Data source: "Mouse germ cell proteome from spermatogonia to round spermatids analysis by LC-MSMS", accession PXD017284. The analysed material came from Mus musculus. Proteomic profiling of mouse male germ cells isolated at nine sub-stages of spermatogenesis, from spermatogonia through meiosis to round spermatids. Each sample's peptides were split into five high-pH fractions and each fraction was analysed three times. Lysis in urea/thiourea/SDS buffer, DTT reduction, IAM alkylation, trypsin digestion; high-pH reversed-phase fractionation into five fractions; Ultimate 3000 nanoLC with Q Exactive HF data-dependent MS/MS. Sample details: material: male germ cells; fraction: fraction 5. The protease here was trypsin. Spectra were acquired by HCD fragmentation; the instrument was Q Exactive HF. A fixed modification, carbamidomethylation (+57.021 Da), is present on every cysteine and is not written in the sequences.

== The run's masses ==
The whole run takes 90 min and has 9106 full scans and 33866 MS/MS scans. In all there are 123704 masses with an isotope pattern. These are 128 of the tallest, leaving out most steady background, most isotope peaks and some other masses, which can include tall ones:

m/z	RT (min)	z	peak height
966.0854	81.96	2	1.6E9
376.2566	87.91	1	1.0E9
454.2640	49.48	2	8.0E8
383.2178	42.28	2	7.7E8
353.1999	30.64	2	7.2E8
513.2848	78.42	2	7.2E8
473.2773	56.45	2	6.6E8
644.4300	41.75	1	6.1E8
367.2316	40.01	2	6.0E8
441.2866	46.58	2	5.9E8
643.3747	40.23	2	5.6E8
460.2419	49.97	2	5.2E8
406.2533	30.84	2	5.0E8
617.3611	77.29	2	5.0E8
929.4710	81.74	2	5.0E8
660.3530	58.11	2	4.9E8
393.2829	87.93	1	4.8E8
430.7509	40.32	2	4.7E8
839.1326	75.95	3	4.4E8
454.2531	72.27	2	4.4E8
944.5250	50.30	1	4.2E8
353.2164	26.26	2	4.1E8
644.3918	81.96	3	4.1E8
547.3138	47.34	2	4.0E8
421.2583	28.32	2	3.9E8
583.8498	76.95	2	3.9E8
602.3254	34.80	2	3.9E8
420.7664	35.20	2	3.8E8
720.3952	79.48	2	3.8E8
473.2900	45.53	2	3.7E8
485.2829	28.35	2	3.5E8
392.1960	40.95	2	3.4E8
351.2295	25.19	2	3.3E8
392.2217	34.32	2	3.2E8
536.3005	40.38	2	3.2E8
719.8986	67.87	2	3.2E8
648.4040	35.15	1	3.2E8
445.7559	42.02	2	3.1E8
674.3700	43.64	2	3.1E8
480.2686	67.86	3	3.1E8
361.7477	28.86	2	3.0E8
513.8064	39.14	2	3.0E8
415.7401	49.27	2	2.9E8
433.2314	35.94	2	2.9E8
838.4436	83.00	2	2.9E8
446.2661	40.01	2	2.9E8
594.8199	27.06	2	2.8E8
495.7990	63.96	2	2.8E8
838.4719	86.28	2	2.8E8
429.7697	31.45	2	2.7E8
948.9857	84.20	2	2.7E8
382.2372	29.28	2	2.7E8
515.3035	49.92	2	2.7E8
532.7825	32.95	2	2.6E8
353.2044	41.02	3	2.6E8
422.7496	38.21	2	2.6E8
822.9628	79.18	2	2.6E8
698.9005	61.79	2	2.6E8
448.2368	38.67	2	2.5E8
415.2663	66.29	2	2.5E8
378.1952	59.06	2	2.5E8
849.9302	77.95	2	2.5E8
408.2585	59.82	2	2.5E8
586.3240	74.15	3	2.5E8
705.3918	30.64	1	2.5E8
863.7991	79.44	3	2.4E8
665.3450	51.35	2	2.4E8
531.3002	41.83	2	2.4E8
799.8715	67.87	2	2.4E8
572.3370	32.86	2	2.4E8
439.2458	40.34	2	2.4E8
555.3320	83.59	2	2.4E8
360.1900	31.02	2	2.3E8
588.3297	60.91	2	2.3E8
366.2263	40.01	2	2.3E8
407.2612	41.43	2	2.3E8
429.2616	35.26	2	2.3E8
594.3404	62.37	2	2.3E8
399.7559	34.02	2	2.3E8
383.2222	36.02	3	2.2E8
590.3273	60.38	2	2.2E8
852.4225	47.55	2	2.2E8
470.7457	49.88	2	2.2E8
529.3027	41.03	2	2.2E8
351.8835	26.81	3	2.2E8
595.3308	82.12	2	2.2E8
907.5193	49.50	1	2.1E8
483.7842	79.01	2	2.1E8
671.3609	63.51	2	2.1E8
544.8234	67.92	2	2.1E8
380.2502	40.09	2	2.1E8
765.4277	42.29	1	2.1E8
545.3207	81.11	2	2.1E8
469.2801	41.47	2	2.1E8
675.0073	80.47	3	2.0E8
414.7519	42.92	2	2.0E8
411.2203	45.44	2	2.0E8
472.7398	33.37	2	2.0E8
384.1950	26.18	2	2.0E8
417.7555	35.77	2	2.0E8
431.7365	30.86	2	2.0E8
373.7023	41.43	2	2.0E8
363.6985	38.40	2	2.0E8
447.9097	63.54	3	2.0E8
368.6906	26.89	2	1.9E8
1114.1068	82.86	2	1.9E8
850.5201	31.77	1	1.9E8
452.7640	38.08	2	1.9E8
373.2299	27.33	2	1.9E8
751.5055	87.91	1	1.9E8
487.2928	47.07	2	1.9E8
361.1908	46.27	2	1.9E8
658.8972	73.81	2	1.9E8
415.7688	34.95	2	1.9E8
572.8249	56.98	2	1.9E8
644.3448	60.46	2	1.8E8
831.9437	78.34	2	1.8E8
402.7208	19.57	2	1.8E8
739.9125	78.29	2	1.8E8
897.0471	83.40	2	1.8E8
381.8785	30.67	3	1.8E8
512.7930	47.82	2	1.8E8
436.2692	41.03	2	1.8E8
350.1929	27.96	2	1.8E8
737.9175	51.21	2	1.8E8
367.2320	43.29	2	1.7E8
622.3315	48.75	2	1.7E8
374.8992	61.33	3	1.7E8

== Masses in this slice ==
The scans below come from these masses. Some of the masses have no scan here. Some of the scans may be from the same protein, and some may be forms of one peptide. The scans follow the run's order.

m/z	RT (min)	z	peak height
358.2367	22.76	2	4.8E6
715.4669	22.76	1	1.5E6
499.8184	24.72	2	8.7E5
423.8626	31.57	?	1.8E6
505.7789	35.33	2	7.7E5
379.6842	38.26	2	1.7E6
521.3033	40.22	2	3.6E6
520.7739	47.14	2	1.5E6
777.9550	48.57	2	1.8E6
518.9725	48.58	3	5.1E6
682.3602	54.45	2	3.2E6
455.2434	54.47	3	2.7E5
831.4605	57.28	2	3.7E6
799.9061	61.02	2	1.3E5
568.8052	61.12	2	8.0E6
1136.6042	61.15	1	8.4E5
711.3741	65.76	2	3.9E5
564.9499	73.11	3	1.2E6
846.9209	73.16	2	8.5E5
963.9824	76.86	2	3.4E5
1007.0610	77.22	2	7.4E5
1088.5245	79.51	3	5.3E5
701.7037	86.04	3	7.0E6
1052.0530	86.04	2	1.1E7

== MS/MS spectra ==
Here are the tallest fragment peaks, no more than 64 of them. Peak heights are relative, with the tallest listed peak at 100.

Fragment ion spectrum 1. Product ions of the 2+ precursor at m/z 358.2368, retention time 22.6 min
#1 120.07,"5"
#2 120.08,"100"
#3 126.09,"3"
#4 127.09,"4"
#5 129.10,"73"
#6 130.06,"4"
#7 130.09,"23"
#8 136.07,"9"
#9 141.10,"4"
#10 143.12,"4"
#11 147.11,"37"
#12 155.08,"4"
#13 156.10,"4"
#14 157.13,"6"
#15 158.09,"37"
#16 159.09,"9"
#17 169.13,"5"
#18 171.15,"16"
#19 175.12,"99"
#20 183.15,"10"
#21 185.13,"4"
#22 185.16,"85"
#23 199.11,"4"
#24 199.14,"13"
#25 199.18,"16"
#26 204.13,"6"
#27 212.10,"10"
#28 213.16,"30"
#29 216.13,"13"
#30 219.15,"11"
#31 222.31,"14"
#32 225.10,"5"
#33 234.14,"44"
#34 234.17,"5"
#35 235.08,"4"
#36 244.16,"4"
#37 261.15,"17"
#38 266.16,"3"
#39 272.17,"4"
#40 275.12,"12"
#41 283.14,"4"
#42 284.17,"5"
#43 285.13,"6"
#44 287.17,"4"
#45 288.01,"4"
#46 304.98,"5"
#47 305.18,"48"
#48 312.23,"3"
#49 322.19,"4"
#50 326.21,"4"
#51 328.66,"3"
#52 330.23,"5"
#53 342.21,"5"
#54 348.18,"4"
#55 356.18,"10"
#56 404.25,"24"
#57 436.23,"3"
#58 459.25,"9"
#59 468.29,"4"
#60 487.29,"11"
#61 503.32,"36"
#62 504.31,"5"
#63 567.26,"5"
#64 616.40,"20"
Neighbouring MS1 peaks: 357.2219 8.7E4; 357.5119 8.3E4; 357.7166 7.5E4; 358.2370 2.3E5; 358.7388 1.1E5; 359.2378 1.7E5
Putative peptide: VLVVASK
Match probability: 0.99
Next best: none
From: Huntingtin-interacting protein 1 (Hip1, Q8VD75)
Labelled peaks:
- y1-H2O+, 129.10
- y1-NH3+, 130.09
- y1+, 147.11
- a2+, 185.16
- b2+, 213.16
- y2-H2O+, 216.13
- y2+, 234.14
- y3-H2O+, 287.17
- y3+, 305.18
- b3+, 312.23
- y4+, 404.25
- y6+, 616.40

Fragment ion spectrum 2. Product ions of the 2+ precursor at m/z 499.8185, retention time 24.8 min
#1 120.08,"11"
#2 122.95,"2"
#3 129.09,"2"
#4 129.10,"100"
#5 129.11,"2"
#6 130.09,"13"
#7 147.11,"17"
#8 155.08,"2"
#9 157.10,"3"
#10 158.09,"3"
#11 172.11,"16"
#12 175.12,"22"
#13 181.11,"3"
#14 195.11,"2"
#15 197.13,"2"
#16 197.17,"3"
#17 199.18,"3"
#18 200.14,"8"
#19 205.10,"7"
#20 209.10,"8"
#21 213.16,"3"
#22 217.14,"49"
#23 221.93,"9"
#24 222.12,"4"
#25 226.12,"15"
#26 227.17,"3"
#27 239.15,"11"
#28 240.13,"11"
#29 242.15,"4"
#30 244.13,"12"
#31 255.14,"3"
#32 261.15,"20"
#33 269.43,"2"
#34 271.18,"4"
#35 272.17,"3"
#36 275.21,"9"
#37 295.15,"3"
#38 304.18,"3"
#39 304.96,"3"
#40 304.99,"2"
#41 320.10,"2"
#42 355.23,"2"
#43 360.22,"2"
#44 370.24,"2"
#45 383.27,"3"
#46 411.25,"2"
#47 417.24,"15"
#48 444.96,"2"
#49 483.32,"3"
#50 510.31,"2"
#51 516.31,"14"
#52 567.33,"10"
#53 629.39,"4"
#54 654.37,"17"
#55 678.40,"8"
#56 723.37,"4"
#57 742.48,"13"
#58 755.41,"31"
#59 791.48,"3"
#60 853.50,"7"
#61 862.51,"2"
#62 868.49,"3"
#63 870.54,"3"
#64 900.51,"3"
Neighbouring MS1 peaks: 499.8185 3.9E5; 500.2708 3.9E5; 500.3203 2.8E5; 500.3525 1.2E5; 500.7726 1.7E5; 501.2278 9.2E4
Putative peptide: KILQVLER
Match probability: 0.70
Next best: QLKLLLDR 0.15
From: Exophilin-5 (Exph5, Q0VAV2), if the peptide is right
Labelled peaks, taking the likeliest candidate:
- Imm-R, 129.11
- y1-NH3+, 158.09
- y1+, 175.12
- y3+, 417.24
- y4+, 516.31
- y7-NH3+, 853.50
- y7+, 870.54
Likely also present: MLTSGVVHR [z=2] - y3+ 411.25, y4+ 510.31, y5+ 567.33, y6+ 654.37

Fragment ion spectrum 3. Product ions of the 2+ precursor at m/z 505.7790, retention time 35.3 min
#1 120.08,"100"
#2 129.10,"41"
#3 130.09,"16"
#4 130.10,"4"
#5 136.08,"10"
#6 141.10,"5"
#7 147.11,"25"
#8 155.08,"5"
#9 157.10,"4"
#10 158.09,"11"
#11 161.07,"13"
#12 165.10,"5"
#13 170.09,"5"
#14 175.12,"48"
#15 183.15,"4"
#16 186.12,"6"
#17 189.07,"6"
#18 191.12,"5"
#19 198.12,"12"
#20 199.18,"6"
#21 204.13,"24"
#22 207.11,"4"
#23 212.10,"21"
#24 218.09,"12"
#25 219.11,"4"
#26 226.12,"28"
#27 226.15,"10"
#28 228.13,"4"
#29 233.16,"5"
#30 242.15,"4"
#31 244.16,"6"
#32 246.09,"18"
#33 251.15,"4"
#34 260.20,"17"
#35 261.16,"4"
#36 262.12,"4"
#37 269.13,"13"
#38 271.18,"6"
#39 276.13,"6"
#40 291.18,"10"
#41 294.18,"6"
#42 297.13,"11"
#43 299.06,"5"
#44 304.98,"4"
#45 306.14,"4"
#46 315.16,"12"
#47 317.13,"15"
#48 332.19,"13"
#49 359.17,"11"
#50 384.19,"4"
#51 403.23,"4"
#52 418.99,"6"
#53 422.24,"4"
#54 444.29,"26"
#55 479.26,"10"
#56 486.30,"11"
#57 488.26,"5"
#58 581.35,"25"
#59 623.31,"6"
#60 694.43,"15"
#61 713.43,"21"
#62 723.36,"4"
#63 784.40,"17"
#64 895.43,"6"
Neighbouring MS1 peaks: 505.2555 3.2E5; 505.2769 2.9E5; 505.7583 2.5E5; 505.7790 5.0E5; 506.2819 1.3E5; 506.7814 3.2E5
Putative peptide: GMQLHGVLR
Match probability: 0.90
Next best: none
From: Extended synaptotagmin-1 (Esyt1, Q3U7R1)
Labelled peaks:
- y1-NH3+, 158.09
- a2+, 161.07
- y1+, 175.12
- b2+, 189.07
- y2-NH3+, 271.18
- y5++, 291.18
- b3+, 317.13
- y7-NH3++, 403.23
- y4+, 444.29
- y5+, 581.35
- y6+, 694.43
- b7+, 723.36

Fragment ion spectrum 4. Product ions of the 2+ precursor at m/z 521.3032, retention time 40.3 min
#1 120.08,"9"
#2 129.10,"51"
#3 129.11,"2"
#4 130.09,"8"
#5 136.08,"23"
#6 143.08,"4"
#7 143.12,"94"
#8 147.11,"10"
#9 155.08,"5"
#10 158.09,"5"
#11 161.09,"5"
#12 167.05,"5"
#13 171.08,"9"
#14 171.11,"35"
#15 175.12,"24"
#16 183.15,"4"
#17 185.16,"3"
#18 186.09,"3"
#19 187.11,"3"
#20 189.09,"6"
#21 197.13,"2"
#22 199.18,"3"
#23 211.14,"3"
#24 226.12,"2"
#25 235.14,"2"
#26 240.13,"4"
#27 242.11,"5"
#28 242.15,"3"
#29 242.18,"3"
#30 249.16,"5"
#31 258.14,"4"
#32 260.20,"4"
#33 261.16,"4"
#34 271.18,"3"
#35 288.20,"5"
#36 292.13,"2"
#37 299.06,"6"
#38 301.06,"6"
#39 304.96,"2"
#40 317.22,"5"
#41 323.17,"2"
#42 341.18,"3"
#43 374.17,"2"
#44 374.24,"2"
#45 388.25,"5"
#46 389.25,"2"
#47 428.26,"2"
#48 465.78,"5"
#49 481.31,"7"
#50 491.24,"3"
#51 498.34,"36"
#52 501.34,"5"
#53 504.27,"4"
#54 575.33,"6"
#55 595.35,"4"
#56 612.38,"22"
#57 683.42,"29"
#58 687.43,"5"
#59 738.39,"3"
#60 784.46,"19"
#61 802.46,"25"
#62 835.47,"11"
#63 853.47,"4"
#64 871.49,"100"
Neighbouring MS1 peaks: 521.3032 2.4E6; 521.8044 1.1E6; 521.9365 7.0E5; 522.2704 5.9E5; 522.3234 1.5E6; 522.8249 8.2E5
Putative peptide: AVSTANPLLR
Match probability: 0.99
Next best: none
From: Partitioning defective 6 homolog beta (Pard6b, Q9JK83)
Labelled peaks:
- Imm-R, 129.11
- a2+, 143.12
- y1-NH3+, 158.09
- int ST-CO, 161.09
- int ST-H2O, 171.08
- b2+, 171.11
- y1+, 175.12
- int PL-CO, 183.15
- int AN, 186.09
- int VS, 187.11
- int ST, 189.09
- int PL, 211.14
- b3-H2O+, 240.13
- b3+, 258.14
- y2-NH3+, 271.18
- y2+, 288.20
- b4-H2O+, 341.18
- int STAN, 374.17
- y4-NH3+, 481.31
- y4+, 498.34
- y5-NH3+, 595.35
- y5+, 612.38
- y6+, 683.42
- y7+, 784.46
- y8+, 871.49

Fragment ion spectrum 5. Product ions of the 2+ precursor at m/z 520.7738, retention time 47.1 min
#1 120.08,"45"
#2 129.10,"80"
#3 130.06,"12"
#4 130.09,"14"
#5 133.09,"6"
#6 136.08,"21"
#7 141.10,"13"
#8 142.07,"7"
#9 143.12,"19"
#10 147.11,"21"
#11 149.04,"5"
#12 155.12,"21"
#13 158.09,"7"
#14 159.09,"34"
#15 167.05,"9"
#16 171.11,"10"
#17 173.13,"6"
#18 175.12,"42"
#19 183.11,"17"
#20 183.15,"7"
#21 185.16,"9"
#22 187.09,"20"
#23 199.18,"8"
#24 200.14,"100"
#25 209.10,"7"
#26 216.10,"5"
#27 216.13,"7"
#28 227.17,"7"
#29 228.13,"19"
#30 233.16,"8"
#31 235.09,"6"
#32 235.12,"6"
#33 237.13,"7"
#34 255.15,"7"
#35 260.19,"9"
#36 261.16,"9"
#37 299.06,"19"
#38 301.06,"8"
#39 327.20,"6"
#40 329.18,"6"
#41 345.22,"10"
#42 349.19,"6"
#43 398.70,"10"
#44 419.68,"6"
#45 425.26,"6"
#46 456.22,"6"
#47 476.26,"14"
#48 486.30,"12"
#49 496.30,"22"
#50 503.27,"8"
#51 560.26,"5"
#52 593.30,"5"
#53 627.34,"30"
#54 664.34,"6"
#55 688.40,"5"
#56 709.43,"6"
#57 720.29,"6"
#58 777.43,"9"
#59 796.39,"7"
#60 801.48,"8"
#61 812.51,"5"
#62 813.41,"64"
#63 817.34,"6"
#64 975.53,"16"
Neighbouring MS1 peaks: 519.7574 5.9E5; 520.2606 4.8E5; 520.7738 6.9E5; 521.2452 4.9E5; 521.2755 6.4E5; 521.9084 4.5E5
Putative peptide: NIWMAHIR
Match probability: 0.99
Next best: none
From: Rho guanine nucleotide exchange factor 18 (Arhgef18, Q6P9R4)
Labelled peaks:
- y1-NH3+, 158.09
- Imm-W, 159.09
- y1+, 175.12
- a2+, 200.14
- b2+, 228.13
- y6-NH3++, 398.70
- y3+, 425.26
- y4+, 496.30
- y5+, 627.34
- y6-NH3+, 796.39
- y6+, 813.41

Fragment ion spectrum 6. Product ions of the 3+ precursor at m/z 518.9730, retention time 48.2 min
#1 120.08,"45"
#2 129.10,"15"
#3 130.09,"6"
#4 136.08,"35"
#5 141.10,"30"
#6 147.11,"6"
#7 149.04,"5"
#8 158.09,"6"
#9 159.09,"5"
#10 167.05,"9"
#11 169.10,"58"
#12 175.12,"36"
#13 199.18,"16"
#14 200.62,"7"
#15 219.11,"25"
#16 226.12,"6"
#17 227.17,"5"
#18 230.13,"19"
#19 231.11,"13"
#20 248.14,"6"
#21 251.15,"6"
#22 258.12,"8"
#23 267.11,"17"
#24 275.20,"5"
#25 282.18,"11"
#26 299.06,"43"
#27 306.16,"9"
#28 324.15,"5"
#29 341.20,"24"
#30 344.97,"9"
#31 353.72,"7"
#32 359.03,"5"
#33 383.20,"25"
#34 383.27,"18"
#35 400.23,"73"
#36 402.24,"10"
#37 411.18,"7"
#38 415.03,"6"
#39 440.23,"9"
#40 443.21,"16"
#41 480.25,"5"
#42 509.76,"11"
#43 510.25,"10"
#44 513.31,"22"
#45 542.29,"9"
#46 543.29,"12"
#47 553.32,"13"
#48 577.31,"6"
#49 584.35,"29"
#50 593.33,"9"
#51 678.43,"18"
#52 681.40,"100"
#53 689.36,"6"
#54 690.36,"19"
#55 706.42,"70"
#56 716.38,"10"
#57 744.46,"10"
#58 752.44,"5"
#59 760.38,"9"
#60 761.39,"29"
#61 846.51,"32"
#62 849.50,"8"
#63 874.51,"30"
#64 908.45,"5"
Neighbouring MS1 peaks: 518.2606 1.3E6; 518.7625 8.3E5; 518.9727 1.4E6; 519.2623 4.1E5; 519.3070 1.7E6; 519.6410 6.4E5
Putative peptide: LLRPPEPAPALPGAR
Match probability: 0.99
Next best: none
From: Threonylcarbamoyl-AMP synthase (Yrdc, Q3U5F4)
Labelled peaks:
- int PA-CO, 141.10
- y1-NH3+, 158.09
- int PA, 169.10
- y1+, 175.12
- a2+, 199.18
- y4++, 200.62
- int PGA, 226.12
- b2+, 227.17
- int PAL, 282.18
- int PPE, 324.15
- y7++, 341.20
- b6++, 353.72
- y4-NH3+, 383.20
- b3+, 383.27
- y4+, 400.23
- b7++, 402.24
- int RPPE, 480.25
- y5+, 513.31
- y6+, 584.35
- a6+, 678.43
- y7+, 681.40
- b6+, 706.42
- y8+, 752.44
- a8+, 846.51
- b8+, 874.51
Likely also present: QFAFVHMR [z=2] - y2+ 306.16, y3+ 443.21, y4+ 542.29, y5+ 689.36, y6+ 760.38

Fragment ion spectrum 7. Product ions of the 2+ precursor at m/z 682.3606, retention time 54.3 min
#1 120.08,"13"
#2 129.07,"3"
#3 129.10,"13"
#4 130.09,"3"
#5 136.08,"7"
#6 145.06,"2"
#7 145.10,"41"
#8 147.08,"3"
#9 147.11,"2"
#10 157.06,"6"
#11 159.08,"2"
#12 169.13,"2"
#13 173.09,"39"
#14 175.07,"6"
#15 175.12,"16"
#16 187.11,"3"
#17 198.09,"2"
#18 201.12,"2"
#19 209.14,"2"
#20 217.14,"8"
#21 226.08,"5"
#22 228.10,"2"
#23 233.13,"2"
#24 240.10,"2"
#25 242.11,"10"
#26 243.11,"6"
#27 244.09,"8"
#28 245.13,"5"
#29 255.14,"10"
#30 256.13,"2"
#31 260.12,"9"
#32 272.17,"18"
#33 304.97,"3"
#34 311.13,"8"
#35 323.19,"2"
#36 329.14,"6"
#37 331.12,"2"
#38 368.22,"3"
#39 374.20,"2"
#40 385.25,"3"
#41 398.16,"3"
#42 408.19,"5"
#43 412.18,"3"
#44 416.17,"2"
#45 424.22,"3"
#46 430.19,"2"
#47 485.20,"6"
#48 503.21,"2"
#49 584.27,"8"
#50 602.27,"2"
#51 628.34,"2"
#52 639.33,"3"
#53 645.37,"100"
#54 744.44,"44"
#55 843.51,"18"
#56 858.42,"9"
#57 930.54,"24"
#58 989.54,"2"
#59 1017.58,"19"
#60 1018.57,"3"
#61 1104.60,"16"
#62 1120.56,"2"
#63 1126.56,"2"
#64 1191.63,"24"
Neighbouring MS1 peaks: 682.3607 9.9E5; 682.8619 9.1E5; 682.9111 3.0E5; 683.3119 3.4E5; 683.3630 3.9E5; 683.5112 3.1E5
Putative peptide: TASSSSVVPYLPR
Match probability: 0.99
Next best: none
From: Tyrosine-protein kinase ABL2 (Abl2, Q4JIM5)
Labelled peaks:
- Imm-Y, 136.08
- a2+, 145.10
- int SS-CO, 147.08
- int SS-H2O, 157.06
- int AS, 159.08
- b2+, 173.09
- int SS, 175.07
- y1+, 175.12
- int SV, 187.11
- b3-H2O+, 242.11
- y2-NH3+, 255.14
- b3+, 260.12
- y2+, 272.17
- b4-H2O+, 329.14
- y3-NH3+, 368.22
- int PYL, 374.20
- y3+, 385.25
- b5-H2O+, 416.17
- b6-H2O+, 503.21
- b7-H2O+, 602.27
- y5-NH3+, 628.34
- y5+, 645.37
- y6+, 744.44
- y7+, 843.51
- y8+, 930.54
- y10+, 1104.60
- y11+, 1191.63

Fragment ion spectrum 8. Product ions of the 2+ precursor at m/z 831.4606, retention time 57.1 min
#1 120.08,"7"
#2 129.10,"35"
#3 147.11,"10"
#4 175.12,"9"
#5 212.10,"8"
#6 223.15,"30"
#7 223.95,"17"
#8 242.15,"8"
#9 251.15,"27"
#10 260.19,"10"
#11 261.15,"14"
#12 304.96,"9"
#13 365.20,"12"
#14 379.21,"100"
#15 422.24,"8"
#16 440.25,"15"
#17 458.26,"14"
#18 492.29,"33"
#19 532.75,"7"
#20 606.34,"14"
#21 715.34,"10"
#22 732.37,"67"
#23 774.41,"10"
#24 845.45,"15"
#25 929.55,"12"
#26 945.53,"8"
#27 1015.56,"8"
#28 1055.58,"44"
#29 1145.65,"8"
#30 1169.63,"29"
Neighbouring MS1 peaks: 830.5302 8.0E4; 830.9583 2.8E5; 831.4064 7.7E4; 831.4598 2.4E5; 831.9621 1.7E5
Putative peptide: LQHINPLLPTCLNK via the M+1 peak
Match probability: 0.99
Next best: none
From: Mini-chromosome maintenance complex-binding protein (Mcmbp, Q8R3C0)
Labelled peaks:
- y1-H2O+, 129.10
- y1+, 147.11
- int NP, 212.10
- int HI-CO, 223.15
- b2+, 242.15
- int HI, 251.15
- y2+, 261.15
- b3+, 379.21
- b4+, 492.29
- b5+, 606.34
- y6-NH3+, 715.34
- y6+, 732.37
- y13++, 774.41
- y7+, 845.45
- b8+, 929.55
- y9+, 1055.58
- y10+, 1169.63

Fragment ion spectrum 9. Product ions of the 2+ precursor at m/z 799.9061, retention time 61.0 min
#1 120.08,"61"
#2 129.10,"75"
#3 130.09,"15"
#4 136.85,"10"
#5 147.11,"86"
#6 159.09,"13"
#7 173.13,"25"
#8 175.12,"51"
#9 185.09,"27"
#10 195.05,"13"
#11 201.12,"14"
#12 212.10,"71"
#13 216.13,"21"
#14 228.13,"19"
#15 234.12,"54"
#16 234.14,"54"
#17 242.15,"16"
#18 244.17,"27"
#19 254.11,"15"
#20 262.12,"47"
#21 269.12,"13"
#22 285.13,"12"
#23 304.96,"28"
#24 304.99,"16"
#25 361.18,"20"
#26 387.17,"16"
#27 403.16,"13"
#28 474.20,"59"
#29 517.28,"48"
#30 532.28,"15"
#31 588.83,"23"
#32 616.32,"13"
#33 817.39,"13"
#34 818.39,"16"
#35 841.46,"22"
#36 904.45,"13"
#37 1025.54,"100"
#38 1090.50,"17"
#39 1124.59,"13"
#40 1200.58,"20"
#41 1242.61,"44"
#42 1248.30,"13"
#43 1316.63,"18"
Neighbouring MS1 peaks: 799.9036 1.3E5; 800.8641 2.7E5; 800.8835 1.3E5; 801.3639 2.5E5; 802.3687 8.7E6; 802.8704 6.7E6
Putative peptide: SPSMAVPSPGWVASPK via the M+1 peak
Match probability: 0.80
Next best: none
From: B-cell CLL/lymphoma 9-like protein (Bcl9l, Q67FY2), if the peptide is right
Labelled peaks:
- y1-H2O+, 129.10
- y1-NH3+, 130.09
- y1+, 147.11
- Imm-W, 159.09
- b2+, 185.09
- y2+, 244.17
- b3-H2O+, 254.11
- int PSMA, 387.17
- b4+, 403.16
- b5+, 474.20
- y8+, 841.46
- y10+, 1025.54
- y11+, 1124.59

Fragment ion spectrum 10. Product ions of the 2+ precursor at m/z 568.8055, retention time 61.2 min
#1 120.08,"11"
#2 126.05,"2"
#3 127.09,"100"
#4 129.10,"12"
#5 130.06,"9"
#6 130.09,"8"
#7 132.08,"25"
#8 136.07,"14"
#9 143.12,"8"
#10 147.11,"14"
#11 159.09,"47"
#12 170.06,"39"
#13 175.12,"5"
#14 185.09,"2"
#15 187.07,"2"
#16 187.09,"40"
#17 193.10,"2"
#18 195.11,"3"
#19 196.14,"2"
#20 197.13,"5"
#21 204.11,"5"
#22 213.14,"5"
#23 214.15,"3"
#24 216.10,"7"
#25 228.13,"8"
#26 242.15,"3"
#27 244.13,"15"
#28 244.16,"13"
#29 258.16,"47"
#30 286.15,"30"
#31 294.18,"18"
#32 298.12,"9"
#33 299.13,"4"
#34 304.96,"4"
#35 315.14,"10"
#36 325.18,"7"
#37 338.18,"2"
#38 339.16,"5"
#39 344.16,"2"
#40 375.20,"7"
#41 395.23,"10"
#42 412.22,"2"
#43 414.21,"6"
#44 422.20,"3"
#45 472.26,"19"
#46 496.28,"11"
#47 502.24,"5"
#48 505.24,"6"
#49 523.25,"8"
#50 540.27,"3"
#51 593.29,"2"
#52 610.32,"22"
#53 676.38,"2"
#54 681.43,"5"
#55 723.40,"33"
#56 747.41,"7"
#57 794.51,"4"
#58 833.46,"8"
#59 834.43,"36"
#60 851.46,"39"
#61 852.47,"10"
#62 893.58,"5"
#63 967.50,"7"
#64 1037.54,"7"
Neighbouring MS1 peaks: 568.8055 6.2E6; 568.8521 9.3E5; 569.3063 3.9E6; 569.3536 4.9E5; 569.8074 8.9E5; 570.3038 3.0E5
Putative peptide: VWQINTTFK
Match probability: 0.99
Next best: none
From: tRNA (guanine(6)-N(2))-methyltransferase THUMP3 (Thumpd3, P97770)
Labelled peaks:
- Imm-F, 120.08
- y1-H2O+, 129.10
- y1-NH3+, 130.09
- y1+, 147.11
- Imm-W, 159.09
- int QI-CO, 214.15
- int NT, 216.10
- int QI, 242.15
- a2+, 258.16
- b2+, 286.15
- y2+, 294.18
- int WQ, 315.14
- y3+, 395.23
- b3+, 414.21
- y4+, 496.28
- y5-NH3+, 593.29
- y5+, 610.32
- y6+, 723.40
- y7-NH3+, 834.43
- y7+, 851.46
- y8+, 1037.54
Likely also present: GLGYAQYLPR [z=2] - y1+ 175.12, b3+ 228.13, y5+ 676.38, y6+ 747.41, y8+ 967.50

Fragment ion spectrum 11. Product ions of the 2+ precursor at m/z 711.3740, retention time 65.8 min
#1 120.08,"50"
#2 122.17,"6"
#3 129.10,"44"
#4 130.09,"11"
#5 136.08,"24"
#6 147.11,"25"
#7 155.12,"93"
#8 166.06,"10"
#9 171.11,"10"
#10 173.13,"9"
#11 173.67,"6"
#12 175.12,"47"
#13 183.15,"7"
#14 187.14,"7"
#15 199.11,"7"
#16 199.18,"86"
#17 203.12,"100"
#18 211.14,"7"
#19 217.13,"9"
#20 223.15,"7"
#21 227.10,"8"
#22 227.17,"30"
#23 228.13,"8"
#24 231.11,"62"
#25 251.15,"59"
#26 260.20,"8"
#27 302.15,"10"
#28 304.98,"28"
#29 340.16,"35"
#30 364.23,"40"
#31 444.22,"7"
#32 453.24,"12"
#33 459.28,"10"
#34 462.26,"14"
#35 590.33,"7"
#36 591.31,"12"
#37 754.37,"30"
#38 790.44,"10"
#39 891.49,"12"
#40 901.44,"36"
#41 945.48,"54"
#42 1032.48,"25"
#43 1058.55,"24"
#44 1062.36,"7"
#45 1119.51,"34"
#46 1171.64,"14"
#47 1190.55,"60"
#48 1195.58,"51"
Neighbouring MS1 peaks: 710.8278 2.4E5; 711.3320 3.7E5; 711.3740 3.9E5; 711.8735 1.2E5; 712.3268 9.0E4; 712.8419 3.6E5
Putative peptide: ILGSCTSLMQAIK
Match probability: 0.99
Next best: none
From: Huntingtin-interacting protein 1 (Hip1, Q8VD75)
Labelled peaks:
- y1-H2O+, 129.10
- y1-NH3+, 130.09
- y1+, 147.11
- a2+, 199.18
- b2+, 227.17
- y2+, 260.20
- y4+, 459.28
- y5+, 590.33
- y7+, 790.44
- y8+, 891.49
- y11+, 1195.58
Likely also present: VMASMFYEVSTR [z=2] - y1+ 175.12, b2+ 231.11, b3+ 302.15, y4+ 462.26, y6+ 754.37, y7+ 901.44, y8+ 1032.48, y9+ 1119.51, y10+ 1190.55

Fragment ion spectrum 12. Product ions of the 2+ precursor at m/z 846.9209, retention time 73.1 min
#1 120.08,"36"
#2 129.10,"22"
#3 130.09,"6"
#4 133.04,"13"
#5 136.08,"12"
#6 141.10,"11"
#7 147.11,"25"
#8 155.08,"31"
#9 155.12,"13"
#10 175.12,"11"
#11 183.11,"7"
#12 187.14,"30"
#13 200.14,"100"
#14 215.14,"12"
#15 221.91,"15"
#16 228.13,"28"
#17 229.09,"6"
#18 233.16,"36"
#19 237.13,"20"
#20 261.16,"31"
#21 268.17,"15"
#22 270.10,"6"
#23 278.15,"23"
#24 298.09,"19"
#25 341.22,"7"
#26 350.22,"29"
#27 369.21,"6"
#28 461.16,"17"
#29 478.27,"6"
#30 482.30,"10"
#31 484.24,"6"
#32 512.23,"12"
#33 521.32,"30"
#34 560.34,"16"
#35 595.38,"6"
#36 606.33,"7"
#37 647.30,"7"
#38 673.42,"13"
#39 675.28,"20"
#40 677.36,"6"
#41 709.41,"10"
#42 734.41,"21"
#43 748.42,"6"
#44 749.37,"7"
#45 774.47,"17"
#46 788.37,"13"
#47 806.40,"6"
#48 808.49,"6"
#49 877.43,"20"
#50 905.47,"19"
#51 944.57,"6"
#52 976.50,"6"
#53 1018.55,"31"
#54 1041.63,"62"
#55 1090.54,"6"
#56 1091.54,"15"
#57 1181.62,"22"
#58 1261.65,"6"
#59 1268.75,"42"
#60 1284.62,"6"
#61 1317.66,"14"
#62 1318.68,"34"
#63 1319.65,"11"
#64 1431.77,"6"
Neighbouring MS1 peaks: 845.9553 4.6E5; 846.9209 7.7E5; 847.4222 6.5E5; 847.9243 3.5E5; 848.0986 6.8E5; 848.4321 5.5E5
Putative peptide: TICHYIVEAGASLMK
Match probability: 0.99
Next best: none
From: Diacylglycerol kinase zeta (Dgkz, Q80UP3)
Labelled peaks:
- y1-H2O+, 129.10
- y1-NH3+, 130.09
- Imm-C(cam), 133.04
- Imm-Y, 136.08
- y1+, 147.11
- a2+, 187.14
- b2+, 215.14
- y2+, 278.15
- int CHY, 461.16
- y4+, 478.27
- b4+, 512.23
- y6+, 606.33
- a5+, 647.30
- b5+, 675.28
- y7+, 677.36
- b6+, 788.37
- y8+, 806.40
- y9+, 905.47
- y10+, 1018.55
- y11+, 1181.62
- y12+, 1318.68

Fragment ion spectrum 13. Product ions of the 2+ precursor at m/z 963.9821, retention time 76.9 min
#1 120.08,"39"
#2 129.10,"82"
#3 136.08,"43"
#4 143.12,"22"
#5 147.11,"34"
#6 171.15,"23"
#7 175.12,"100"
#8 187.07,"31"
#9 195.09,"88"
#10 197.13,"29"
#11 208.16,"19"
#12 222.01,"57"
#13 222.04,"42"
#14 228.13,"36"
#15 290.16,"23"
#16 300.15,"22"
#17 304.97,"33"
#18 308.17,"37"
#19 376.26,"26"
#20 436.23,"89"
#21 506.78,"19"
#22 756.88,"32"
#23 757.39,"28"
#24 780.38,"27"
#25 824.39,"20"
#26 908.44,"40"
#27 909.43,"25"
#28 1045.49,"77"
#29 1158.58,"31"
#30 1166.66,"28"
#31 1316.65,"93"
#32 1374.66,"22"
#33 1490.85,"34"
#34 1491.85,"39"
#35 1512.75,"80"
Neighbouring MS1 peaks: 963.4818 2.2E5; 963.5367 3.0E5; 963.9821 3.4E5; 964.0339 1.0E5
Putative peptide: GEINPVSALHQFAQMQR via the M+1 peak
Match probability: 0.99
Next best: none
From: Adenosine deaminase domain-containing protein 1 (Adad1, Q5SUE7)
Labelled peaks:
- Imm-F, 120.08
- y1+, 175.12
- b2+, 187.07
- b3+, 300.15
- y13++, 756.88
- y6+, 780.38
- y7+, 908.44
- y8+, 1045.49
- y9+, 1158.58
- y11+, 1316.65
- y13+, 1512.75

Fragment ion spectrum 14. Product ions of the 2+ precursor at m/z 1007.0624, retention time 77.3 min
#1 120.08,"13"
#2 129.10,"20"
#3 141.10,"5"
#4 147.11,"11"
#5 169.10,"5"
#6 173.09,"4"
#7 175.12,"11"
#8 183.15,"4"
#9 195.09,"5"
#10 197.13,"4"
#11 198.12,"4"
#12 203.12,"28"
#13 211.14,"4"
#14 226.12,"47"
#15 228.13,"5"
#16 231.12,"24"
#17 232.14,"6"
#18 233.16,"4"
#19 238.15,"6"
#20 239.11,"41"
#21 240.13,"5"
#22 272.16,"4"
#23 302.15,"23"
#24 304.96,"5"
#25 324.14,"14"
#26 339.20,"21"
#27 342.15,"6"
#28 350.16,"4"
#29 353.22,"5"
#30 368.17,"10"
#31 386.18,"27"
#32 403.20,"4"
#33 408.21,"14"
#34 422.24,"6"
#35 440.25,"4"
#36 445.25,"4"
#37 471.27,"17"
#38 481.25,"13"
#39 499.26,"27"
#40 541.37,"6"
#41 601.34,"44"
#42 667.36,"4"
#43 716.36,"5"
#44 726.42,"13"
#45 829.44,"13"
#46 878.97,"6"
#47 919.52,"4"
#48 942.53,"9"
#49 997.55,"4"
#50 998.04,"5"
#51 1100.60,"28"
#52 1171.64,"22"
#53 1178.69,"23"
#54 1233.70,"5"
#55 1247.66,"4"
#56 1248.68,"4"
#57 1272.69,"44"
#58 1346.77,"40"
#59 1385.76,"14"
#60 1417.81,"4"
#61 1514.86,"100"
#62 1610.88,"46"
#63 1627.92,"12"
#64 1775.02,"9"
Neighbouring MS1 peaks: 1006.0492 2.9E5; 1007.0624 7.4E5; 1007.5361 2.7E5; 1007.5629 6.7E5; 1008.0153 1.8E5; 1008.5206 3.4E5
Putative peptide: HTFLPAPAPELLPANVIGR
Match probability: 0.99
Next best: none
From: tRNA-splicing endonuclease subunit Sen54 (Tsen54, Q8C2A2)
Labelled peaks:
- Imm-F, 120.08
- y1+, 175.12
- y2+, 232.14
- b2+, 239.11
- int APA, 240.13
- b3-H2O+, 368.17
- b3+, 386.18
- a4+, 471.27
- b4-H2O+, 481.25
- b4+, 499.26
- b6+, 667.36
- y7+, 726.42
- y11+, 1178.69
- y13+, 1346.77
- y14+, 1417.81
- y15+, 1514.86
- y17+, 1775.02

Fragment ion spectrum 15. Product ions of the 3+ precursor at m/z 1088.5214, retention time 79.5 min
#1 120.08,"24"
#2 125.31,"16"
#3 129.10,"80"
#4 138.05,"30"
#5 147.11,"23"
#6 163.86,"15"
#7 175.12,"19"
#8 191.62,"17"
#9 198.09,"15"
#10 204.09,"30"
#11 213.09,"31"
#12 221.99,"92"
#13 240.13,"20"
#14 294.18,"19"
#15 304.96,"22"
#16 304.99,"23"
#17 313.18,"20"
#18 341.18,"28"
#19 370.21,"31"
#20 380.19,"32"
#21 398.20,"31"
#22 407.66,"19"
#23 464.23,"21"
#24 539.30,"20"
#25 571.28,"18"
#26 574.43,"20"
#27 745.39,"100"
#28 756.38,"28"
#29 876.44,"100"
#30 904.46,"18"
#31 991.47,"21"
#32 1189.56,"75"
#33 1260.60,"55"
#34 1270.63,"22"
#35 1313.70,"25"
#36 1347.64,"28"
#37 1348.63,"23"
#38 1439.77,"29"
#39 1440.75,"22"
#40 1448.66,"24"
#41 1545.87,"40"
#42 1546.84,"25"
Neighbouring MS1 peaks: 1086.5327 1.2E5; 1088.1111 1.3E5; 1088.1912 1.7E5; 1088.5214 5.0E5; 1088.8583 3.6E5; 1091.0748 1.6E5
Putative peptide: GSASLPVGSPGLLGSMSSGATTSATPDMPALMASR via the M+1 peak
Match probability: 0.90
Next best: none
From: Zinc finger protein castor homolog 1 (Casz1, Q9CWL2)
Labelled peaks:
- y1+, 175.12
- b3-H2O+, 198.09
- int PVGS, 341.18
- b5-H2O+, 398.20
- y4+, 464.23
- int PALMAS, 571.28
- y7+, 745.39
- b9+, 756.38
- y8+, 876.44
- y9+, 991.47
- y11+, 1189.56
- y12+, 1260.60
- y13+, 1347.64
- y14+, 1448.66

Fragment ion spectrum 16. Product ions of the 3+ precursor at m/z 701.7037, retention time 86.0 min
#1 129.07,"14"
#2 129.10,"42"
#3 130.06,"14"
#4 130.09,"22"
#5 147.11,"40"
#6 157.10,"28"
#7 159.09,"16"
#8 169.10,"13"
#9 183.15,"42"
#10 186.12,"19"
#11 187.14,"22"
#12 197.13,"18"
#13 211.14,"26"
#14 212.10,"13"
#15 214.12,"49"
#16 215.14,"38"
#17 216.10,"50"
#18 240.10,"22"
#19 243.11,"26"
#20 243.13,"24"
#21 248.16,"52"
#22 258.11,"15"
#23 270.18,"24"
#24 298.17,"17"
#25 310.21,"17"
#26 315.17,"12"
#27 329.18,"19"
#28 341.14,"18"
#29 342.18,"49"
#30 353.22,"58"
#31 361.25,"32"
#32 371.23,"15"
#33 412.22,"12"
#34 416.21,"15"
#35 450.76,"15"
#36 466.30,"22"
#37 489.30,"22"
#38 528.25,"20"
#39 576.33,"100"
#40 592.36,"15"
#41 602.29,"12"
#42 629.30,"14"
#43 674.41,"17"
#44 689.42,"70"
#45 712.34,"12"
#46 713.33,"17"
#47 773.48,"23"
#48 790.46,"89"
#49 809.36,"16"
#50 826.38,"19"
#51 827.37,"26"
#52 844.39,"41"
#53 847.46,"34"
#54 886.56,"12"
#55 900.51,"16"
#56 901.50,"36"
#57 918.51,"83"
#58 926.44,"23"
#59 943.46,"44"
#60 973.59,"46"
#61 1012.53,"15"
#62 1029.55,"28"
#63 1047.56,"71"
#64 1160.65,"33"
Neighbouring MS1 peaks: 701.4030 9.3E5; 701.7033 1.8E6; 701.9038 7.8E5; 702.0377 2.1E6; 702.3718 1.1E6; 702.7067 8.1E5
Putative peptide: VNQWTTNVLEQTLSQLTK
Match probability: 0.99
Next best: none
From: Dynein light chain Tctex-type 1 (Dynlt1, P51807)
Labelled peaks:
- y1-H2O+, 129.10
- y1-NH3+, 130.09
- y1+, 147.11
- Imm-W, 159.09
- a2+, 186.12
- int TL-CO, 187.14
- int TL-H2O, 197.13
- b2+, 214.12
- int TL, 215.14
- int TN, 216.10
- int EQ-H2O, 240.10
- int NQ, 243.11
- int LE, 243.13
- y2+, 248.16
- int EQ, 258.11
- int LSQ, 329.18
- b3+, 342.18
- y3+, 361.25
- int TTNV, 416.21
- y8-H2O++, 450.76
- y4+, 489.30
- b4+, 528.25
- y5+, 576.33
- b5+, 629.30
- y6+, 689.42
- b6-H2O+, 712.34
- b6-NH3+, 713.33
- y7+, 790.46
- b7-H2O+, 826.38
- b7-NH3+, 827.37
- b7+, 844.39
- y8-H2O+, 900.51
- y8-NH3+, 901.50
- y8+, 918.51
- b8-NH3+, 926.44
- b8+, 943.46
- y9-H2O+, 1029.55
- y9+, 1047.56
- y10+, 1160.65
Likely also present: MSPLSIVTVLVDK [z=2] - y6+ 674.41, y7+ 773.48, y8+ 886.56, y9+ 973.59

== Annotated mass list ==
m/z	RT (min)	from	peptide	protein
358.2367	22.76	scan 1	VLVVASK	Hip1
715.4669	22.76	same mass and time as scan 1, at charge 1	VLVVASK	Hip1
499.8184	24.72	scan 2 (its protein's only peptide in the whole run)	KILQVLER (uncertain)	Exph5, if the peptide is right (rests on one peptide)
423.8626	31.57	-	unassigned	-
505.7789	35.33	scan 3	GMQLHGVLR	Esyt1
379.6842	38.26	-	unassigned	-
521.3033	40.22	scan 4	AVSTANPLLR	Pard6b
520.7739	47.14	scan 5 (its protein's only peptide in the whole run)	NIWMAHIR	Arhgef18 (rests on one peptide)
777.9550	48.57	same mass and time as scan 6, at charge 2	LLRPPEPAPALPGAR	Yrdc
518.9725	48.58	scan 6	LLRPPEPAPALPGAR	Yrdc
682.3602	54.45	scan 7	TASSSSVVPYLPR	Abl2
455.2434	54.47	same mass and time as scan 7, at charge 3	TASSSSVVPYLPR	Abl2
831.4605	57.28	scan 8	LQHINPLLPTCLNK via the M+1 peak	Mcmbp
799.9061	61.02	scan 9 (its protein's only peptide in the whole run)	SPSMAVPSPGWVASPK via the M+1 peak (uncertain)	Bcl9l, if the peptide is right (rests on one peptide)
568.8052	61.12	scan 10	VWQINTTFK	Thumpd3
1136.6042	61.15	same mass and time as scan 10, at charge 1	VWQINTTFK	Thumpd3
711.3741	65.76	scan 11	ILGSCTSLMQAIK	Hip1
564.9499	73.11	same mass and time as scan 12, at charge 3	TICHYIVEAGASLMK	Dgkz
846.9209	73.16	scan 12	TICHYIVEAGASLMK	Dgkz
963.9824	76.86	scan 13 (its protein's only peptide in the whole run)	GEINPVSALHQFAQMQR via the M+1 peak	Adad1 (rests on one peptide)
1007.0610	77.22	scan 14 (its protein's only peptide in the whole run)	HTFLPAPAPELLPANVIGR	Tsen54 (rests on one peptide)
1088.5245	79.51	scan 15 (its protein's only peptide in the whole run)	GSASLPVGSPGLLGSMSSGATTSATPDMPALMASR via the M+1 peak	Casz1 (rests on one peptide)
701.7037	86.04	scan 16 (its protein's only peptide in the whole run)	VNQWTTNVLEQTLSQLTK	Dynlt1 (rests on one peptide)
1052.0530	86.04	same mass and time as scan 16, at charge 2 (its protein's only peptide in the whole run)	VNQWTTNVLEQTLSQLTK	Dynlt1 (rests on one peptide)

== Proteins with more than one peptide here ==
- Scans 1 and 11: 2 peptides of Huntingtin-interacting protein 1 (Hip1, Q8VD75). These scans cover residues 815-834 of its 1029 residues.